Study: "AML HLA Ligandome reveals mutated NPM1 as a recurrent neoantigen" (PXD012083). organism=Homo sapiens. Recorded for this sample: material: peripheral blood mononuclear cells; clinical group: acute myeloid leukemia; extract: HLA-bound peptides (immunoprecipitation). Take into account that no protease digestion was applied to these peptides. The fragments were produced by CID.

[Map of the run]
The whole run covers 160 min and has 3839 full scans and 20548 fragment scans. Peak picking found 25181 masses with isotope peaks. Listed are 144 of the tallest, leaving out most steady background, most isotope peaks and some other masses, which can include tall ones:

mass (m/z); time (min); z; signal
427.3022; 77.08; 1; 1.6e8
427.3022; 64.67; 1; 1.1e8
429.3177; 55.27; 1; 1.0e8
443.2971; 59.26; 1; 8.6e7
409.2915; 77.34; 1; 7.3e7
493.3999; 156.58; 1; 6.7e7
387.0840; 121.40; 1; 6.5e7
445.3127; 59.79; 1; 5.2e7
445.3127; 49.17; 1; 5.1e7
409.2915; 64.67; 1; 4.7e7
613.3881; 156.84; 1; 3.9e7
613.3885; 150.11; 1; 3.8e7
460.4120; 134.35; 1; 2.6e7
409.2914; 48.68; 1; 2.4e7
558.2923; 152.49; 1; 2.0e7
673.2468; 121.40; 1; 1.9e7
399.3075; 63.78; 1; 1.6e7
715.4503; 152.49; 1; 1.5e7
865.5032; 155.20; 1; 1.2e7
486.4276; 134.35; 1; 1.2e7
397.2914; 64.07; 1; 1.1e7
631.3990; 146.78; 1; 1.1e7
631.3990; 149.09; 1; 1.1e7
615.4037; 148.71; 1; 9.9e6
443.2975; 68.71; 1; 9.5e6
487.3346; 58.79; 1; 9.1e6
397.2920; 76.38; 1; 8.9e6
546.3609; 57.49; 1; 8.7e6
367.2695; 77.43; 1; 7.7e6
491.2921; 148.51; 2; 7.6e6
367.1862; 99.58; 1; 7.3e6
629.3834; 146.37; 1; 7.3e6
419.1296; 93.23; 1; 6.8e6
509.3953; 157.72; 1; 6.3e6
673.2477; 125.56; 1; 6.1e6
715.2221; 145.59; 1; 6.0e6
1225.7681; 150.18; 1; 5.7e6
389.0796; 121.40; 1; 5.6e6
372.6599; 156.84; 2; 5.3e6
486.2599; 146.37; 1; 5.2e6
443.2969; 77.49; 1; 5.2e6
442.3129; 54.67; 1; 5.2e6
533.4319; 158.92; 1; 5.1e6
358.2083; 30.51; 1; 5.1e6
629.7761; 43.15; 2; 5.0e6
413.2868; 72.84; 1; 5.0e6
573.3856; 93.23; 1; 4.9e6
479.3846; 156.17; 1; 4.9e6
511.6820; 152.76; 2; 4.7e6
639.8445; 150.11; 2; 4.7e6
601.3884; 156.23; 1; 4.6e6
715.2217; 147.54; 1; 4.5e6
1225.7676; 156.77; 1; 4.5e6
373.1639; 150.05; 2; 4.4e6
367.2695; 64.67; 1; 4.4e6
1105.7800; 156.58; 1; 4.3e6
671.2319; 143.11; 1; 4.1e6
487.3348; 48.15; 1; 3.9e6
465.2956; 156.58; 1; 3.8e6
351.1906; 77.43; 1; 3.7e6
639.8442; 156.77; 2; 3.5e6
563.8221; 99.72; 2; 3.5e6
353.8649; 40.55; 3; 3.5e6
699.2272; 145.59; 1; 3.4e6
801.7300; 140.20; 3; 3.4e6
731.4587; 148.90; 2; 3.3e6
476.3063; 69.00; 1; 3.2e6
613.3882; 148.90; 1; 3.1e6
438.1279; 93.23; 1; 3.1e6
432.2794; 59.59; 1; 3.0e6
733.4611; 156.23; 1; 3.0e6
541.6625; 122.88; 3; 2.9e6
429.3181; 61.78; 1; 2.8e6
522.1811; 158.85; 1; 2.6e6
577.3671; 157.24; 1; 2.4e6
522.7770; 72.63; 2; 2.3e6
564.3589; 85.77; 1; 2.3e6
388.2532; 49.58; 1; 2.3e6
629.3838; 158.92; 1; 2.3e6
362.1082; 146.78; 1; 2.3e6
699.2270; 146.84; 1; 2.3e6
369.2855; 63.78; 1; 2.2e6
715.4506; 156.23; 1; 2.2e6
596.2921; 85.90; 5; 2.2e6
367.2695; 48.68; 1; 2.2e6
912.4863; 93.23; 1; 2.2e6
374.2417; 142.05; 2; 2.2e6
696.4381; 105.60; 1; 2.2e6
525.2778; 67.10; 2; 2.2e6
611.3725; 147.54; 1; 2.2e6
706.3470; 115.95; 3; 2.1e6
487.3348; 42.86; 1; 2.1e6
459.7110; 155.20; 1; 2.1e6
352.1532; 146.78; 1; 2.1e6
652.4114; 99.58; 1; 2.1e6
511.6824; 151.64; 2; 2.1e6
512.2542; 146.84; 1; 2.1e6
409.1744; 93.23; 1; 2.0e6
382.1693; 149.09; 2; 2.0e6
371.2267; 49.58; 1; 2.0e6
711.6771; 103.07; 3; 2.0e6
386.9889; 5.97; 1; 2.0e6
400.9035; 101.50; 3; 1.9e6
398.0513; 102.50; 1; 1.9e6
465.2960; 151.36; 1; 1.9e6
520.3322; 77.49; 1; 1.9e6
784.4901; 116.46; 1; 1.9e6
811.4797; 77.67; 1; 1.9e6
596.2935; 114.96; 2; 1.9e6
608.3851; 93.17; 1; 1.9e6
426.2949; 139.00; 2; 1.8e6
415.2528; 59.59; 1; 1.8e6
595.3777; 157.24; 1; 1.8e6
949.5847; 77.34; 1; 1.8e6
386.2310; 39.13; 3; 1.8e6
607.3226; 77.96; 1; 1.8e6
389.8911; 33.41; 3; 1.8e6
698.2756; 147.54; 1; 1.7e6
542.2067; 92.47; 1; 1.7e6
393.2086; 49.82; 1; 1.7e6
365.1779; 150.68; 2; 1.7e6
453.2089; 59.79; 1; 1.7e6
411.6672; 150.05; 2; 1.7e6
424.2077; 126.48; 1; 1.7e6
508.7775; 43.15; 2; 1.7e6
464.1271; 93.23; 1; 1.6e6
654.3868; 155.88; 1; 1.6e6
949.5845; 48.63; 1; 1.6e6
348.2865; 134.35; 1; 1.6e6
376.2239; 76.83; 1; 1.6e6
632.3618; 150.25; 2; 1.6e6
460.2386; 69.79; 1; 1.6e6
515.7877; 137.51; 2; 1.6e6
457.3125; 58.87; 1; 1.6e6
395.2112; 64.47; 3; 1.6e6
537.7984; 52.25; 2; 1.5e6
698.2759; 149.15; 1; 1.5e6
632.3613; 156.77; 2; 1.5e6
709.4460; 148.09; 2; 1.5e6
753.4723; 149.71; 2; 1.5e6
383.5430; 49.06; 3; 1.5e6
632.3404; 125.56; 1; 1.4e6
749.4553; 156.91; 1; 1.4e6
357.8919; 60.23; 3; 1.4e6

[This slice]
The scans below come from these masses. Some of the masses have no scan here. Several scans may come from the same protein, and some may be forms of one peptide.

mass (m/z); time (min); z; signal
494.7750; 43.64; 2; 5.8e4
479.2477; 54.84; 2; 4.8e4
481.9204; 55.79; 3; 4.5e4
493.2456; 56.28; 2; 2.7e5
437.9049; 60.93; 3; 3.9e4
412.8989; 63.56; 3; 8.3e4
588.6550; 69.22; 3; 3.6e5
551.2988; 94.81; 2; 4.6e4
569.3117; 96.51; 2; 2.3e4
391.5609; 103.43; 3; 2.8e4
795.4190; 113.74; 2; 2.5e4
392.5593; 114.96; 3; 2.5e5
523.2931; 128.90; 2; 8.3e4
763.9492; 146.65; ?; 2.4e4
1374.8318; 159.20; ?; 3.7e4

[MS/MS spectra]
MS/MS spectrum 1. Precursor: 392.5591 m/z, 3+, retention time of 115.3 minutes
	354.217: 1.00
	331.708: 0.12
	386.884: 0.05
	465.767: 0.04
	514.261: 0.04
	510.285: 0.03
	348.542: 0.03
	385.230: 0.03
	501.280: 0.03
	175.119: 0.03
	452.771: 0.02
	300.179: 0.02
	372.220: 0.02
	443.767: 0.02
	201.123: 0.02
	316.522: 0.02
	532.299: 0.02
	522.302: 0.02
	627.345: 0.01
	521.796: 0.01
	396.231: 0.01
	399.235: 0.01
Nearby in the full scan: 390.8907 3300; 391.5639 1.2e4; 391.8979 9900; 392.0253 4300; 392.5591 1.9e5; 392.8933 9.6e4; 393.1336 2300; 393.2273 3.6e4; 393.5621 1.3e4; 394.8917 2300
Peptide: DLRELFARR
Match probability: 99%
Fragment ions: 354.217 (y_8^3+), 331.708 (y_5^2+), 386.884 (p-NH3^3+), 465.767 (y_7-NH3^2+), 514.261 (b_4), 385.230 (y_3-NH3), 501.280 (b_8^2+), 175.119 (y_1), 201.123 (a_2), 316.522 (y_7^3+), 532.299 (y_4-NH3), 627.345 (b_5), 396.231 (y_6^2+), 399.235 (LRE internal)

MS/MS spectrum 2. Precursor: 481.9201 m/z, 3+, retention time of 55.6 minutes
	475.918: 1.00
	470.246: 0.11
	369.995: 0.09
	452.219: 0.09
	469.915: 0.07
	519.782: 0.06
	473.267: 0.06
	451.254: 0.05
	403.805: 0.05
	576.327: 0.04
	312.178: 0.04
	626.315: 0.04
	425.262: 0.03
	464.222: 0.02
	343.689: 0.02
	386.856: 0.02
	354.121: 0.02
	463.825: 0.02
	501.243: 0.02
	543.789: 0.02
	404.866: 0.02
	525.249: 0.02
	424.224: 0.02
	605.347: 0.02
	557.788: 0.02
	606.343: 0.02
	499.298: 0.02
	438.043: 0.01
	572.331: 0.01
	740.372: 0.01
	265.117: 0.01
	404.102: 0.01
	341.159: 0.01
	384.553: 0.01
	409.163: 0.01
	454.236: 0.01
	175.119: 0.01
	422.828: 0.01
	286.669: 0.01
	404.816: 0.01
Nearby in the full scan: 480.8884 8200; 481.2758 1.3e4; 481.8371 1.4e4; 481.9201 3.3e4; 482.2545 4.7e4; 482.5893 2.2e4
Peptide: EYIHSKNFIHR
Match probability: 99%
Fragment ions: 475.918 (p-H2O^3+), 519.782 (y_8^2+), 451.254 (y_7^2+), 576.327 (y_9^2+), 312.178 (y_2), 626.315 (b_10-H2O^2+), 425.262 (y_3), 343.689 (y_5^2+), 501.243 (b_8-H2O^2+), 525.249 (b_4-H2O), 557.788 (b_9-H2O^2+), 572.331 (y_4), 740.372 (b_6-H2O), 265.117 (a_2), 384.553 (y_9^3+), 175.119 (y_1), 286.669 (y_4^2+)

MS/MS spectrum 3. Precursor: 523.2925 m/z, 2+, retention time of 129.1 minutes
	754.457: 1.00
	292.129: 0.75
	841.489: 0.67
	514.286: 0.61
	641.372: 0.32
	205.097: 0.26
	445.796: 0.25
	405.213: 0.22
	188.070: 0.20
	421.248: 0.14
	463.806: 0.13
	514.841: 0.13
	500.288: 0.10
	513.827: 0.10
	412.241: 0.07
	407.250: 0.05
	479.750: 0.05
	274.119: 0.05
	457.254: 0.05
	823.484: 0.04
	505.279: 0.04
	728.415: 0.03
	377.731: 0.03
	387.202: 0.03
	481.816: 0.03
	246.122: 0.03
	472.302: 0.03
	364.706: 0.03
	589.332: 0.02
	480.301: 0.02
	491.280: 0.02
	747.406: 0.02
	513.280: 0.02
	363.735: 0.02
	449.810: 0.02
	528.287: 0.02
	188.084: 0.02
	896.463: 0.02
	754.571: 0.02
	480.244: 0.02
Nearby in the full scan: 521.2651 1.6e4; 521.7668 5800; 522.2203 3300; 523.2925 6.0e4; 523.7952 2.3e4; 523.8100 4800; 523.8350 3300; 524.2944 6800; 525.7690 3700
Peptide: ATRGAALLSW
Match probability: 99%
Fragment ions: 754.457 (b_8), 292.129 (y_2), 841.489 (b_9), 514.286 (p-H2O^2+), 641.372 (b_7), 205.097 (y_1), 405.213 (y_3), 421.248 (b_9^2+), 500.288 (y_4-H2O), 412.241 (b_9-H2O^2+), 274.119 (y_2-H2O), 457.254 (b_5), 823.484 (b_9-H2O), 377.731 (b_8^2+), 387.202 (y_3-H2O), 589.332 (y_5), 528.287 (b_6)

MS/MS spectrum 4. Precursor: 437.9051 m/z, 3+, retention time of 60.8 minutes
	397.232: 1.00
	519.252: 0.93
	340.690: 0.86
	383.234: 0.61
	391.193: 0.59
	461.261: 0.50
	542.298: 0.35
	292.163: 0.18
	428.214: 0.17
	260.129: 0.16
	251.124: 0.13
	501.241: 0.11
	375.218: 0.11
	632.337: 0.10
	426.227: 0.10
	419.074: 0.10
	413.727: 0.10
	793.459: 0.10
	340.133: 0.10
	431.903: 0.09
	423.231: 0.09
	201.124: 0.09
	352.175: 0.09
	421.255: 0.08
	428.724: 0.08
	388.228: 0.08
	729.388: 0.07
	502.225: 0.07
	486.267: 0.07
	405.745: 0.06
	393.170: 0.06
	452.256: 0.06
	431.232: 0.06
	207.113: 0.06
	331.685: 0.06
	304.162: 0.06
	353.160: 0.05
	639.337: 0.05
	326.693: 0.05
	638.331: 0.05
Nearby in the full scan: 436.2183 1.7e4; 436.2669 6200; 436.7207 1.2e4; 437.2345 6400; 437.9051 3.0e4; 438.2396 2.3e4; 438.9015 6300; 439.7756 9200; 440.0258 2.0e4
Peptide: DIRTPPLQSER
Match probability: 99%
Fragment ions: 397.232 (b_7^2+), 519.252 (y_4), 340.690 (b_6^2+), 391.193 (y_3), 461.261 (b_8^2+), 542.298 (y_9^2+), 292.163 (b_5^2+), 260.129 (y_4^2+), 251.124 (y_4-H2O^2+), 501.241 (y_4-H2O), 632.337 (y_5), 413.727 (y_7^2+), 793.459 (b_7), 431.903 (p-H2O^3+), 201.124 (a_2), 388.228 (b_7-H2O^2+), 729.388 (y_6), 502.225 (y_4-NH3), 486.267 (b_4), 452.256 (b_8-H2O^2+), 331.685 (b_6-H2O^2+), 304.162 (y_2)

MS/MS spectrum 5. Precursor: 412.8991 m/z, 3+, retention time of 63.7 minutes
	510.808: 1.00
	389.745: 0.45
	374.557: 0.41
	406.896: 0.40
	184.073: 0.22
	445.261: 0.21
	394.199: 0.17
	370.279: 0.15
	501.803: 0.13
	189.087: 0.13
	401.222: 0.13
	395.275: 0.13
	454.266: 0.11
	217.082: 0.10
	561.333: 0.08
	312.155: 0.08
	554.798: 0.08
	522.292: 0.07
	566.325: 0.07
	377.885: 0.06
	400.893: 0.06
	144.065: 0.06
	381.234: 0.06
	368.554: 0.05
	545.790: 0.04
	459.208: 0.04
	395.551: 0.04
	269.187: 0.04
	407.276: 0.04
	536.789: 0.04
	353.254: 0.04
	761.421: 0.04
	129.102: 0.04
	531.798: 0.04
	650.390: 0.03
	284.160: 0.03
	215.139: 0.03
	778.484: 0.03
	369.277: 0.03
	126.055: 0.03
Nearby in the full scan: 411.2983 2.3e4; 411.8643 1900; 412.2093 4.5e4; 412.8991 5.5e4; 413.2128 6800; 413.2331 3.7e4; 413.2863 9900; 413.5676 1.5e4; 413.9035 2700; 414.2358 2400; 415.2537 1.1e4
Peptide: DTLEKKDFLK
Match probability: 99%
Fragment ions: 510.808 (y_8^2+), 389.745 (y_6^2+), 374.557 (y_9^3+), 406.896 (p-H2O^3+), 445.261 (y_7-H2O^2+), 501.803 (y_8-H2O^2+), 189.087 (a_2), 454.266 (y_7^2+), 217.082 (b_2), 561.333 (y_9^2+), 312.155 (b_3-H2O), 522.292 (y_4), 381.234 (y_6-NH3^2+), 545.790 (b_9^2+), 459.208 (b_4), 536.789 (b_9-H2O^2+), 129.102 (y_1-H2O), 650.390 (y_5), 215.139 (TL internal), 778.484 (y_6)

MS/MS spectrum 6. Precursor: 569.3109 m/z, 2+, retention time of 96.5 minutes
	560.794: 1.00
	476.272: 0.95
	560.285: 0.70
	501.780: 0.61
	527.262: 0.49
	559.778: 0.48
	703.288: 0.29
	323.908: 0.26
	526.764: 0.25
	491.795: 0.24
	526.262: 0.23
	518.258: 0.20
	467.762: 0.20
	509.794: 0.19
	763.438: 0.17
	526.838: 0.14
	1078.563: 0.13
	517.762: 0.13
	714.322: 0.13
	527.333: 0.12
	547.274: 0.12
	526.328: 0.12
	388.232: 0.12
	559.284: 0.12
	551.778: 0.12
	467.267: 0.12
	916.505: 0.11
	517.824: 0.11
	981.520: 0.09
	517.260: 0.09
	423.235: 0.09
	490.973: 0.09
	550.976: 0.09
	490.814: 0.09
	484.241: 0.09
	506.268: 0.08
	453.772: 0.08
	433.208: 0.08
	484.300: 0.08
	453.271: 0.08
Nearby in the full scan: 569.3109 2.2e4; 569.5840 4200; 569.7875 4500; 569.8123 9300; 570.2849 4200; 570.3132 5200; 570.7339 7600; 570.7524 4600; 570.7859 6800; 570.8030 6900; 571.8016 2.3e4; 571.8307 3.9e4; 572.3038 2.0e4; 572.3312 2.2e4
Peptide: RSYVLRSAW
Match probability: 98%
Fragment ions: 560.794 (p-NH3^2+), 388.232 (b_6^2+), 467.267 (b_8^2+), 916.505 (b_8-NH3), 981.520 (y_8), 423.235 (b_7-NH3^2+), 506.268 (b_4)

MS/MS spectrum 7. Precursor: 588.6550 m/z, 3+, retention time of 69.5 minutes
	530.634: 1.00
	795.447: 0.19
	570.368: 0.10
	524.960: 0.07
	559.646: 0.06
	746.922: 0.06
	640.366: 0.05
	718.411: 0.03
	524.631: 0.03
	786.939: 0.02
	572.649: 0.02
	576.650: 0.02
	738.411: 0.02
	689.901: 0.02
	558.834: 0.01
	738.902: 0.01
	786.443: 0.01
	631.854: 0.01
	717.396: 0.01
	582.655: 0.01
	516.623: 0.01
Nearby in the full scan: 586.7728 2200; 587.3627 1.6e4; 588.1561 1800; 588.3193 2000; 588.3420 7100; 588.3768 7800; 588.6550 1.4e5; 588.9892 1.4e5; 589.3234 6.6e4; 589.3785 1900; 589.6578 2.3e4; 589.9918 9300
Peptide: unknown

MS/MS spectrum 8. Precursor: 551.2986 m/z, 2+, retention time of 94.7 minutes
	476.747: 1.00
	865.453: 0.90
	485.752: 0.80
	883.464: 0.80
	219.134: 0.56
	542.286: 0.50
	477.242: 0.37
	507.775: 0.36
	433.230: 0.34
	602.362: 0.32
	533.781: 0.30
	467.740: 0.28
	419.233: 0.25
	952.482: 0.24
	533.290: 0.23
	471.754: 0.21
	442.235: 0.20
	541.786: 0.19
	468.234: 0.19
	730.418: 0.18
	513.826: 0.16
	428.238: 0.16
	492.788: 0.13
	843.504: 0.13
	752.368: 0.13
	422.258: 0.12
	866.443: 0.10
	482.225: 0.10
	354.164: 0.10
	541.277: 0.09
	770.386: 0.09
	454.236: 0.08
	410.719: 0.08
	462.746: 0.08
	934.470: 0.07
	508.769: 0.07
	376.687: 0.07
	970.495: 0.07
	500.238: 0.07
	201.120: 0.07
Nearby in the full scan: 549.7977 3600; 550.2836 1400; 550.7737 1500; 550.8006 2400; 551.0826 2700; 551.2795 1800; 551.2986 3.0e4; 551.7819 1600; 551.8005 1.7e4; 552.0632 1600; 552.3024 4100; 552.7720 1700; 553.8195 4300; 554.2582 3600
Peptide: EELQRNISL
Match probability: 99%
Fragment ions: 476.747 (b_8-H2O^2+), 865.453 (b_7-H2O), 485.752 (b_8^2+), 883.464 (b_7), 219.134 (y_2), 477.242 (b_8-NH3^2+), 433.230 (b_7-H2O^2+), 602.362 (y_5), 952.482 (b_8-H2O), 442.235 (b_7^2+), 730.418 (y_6), 843.504 (y_7), 752.368 (b_6-H2O), 422.258 (y_7^2+), 866.443 (b_7-NH3), 482.225 (b_4-H2O), 354.164 (b_3-H2O), 770.386 (b_6), 376.687 (b_6-H2O^2+), 970.495 (b_8), 500.238 (b_4)

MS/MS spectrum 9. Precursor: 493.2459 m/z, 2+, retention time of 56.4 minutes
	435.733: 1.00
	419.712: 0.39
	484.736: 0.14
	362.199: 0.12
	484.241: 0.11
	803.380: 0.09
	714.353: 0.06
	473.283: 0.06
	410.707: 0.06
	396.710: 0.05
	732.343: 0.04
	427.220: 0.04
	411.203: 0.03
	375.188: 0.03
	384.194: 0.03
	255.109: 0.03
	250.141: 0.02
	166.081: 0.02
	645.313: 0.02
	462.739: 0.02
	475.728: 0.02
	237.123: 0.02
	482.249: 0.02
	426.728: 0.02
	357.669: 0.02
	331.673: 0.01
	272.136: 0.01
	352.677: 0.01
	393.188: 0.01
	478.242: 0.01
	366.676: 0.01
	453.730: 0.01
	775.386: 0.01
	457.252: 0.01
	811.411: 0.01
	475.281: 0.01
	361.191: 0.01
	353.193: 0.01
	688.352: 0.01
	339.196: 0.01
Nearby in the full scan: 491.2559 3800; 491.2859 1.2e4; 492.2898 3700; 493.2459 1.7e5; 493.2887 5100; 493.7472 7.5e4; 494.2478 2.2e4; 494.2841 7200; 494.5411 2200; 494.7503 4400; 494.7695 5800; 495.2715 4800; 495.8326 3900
Peptide: DRARYSAF
Match probability: 99%
Fragment ions: 435.733 (y_7^2+), 484.736 (p-NH3^2+), 484.241 (p-H2O^2+), 803.380 (b_7-NH3), 714.353 (y_6), 410.707 (b_7^2+), 732.343 (b_6-NH3), 427.220 (y_7-NH3^2+), 375.188 (b_6^2+), 255.109 (b_2-NH3), 250.141 (b_4^2+), 645.313 (b_5-NH3), 237.123 (y_2), 482.249 (b_4-NH3), 426.728 (y_7-H2O^2+), 331.673 (b_5^2+), 272.136 (b_2), 478.242 (ARYS internal), 366.676 (b_6-NH3^2+)

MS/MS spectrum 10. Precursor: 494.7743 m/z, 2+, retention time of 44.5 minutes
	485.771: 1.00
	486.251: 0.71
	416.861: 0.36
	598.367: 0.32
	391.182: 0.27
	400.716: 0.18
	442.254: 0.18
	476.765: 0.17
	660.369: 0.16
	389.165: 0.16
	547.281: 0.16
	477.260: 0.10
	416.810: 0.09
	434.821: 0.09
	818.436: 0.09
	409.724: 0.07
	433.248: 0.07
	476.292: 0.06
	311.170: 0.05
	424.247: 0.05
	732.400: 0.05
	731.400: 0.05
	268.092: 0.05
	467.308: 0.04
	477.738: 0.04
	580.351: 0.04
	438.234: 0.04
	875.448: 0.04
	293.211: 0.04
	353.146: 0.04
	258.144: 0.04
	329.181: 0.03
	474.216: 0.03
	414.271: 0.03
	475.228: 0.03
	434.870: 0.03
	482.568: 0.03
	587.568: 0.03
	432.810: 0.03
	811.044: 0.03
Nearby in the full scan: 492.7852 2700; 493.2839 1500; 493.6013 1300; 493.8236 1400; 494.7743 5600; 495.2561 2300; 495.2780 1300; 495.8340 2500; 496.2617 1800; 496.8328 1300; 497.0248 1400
Peptide: LGSALRPSTS
Match probability: 90%
Fragment ions: 485.771 (p-H2O^2+), 598.367 (b_6), 391.182 (y_4), 400.716 (y_8-H2O^2+), 442.254 (b_9^2+), 660.369 (y_6), 547.281 (y_5), 818.436 (y_8), 409.724 (y_8^2+), 433.248 (b_9-H2O^2+), 311.170 (b_4-H2O), 424.247 (b_5-H2O), 731.400 (y_7), 580.351 (b_6-H2O), 438.234 (y_9^2+), 875.448 (y_9), 258.144 (b_3), 329.181 (b_4)

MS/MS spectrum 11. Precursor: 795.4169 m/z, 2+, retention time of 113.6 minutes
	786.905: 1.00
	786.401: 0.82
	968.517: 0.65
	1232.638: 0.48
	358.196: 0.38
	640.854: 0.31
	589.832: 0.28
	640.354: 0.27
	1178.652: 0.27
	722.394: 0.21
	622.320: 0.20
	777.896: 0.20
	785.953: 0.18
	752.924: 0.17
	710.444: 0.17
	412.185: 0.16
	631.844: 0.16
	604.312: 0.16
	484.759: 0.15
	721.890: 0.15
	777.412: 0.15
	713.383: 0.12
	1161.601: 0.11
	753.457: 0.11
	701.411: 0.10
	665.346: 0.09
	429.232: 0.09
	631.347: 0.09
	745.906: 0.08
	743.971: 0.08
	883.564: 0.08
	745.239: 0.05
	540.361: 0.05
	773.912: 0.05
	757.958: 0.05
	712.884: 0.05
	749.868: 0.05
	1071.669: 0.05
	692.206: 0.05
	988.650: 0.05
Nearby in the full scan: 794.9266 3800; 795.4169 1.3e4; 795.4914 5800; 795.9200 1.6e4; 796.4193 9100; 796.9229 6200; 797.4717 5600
Peptide: YFTPIPARSQAPLE
Match probability: 99%
Fragment ions: 786.905 (p-NH3^2+), 968.517 (y_9), 1232.638 (b_11), 358.196 (y_3), 640.854 (y_12^2+ isotope), 589.832 (y_11^2+), 640.354 (y_12^2+), 1178.652 (y_11), 722.394 (b_13^2+ isotope), 622.320 (b_5), 412.185 (b_3), 631.844 (y_12-NH3^2+), 604.312 (b_5-H2O), 484.759 (y_9^2+), 721.890 (b_13^2+), 713.383 (b_13-NH3^2+), 1161.601 (b_10), 665.346 (b_12^2+), 429.232 (y_4), 631.347 (y_12-H2O^2+), 712.884 (b_13-H2O^2+)

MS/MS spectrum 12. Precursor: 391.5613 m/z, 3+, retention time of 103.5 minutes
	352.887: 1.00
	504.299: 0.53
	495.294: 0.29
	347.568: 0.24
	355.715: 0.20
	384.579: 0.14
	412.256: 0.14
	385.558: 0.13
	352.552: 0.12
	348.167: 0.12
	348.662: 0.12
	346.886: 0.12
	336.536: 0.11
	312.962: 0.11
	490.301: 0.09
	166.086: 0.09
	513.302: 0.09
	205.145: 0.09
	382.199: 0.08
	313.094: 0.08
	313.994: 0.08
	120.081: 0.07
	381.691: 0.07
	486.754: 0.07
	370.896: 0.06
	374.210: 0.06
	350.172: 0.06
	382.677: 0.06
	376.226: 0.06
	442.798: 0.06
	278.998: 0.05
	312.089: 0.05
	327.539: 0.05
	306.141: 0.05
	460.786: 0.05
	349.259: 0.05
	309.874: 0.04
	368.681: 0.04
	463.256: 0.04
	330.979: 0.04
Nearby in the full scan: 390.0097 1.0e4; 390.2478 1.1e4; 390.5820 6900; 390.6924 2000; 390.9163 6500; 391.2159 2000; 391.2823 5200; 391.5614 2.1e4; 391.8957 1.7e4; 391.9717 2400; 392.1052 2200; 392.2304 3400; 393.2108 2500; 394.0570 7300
Peptide: RLFHRIPSF
Match probability: 99%
Fragment ions: 504.299 (b_8^2+), 495.294 (b_8-H2O^2+), 355.715 (b_5^2+), 412.256 (b_6^2+), 385.558 (p-H2O^3+), 166.086 (y_1), 120.081 (F immonium), 350.172 (y_3), 460.786 (b_7^2+), 463.256 (y_4)

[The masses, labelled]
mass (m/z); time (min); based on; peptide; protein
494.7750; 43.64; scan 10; LGSALRPSTS; -
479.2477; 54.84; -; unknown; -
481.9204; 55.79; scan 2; EYIHSKNFIHR; CSNK1D (or a close relative)
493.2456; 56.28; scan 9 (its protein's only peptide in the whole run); DRARYSAF; RBM4 (or a close relative) (rests on one peptide)
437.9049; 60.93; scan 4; DIRTPPLQSER; FZR1
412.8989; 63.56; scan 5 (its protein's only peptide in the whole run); DTLEKKDFLK; SFXN3 (rests on one peptide)
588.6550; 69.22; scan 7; unknown; -
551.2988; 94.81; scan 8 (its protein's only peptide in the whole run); EELQRNISL; CLEC12A (rests on one peptide)
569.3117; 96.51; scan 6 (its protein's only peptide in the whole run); RSYVLRSAW; MBOAT7 (rests on one peptide)
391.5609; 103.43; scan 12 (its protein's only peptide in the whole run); RLFHRIPSF; ELAC1 (rests on one peptide)
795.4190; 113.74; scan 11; YFTPIPARSQAPLE; NUMA1
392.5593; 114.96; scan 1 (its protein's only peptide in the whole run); DLRELFARR; EXOC1 (rests on one peptide)
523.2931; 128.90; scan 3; ATRGAALLSW; NUMA1
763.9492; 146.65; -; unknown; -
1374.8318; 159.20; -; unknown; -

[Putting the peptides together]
- Scans 3 and 11: 2 peptides of Nuclear mitotic apparatus protein 1 (NUMA1, Q14980). These scans cover residues 5-14 and 1774-1787 of its 2115 residues.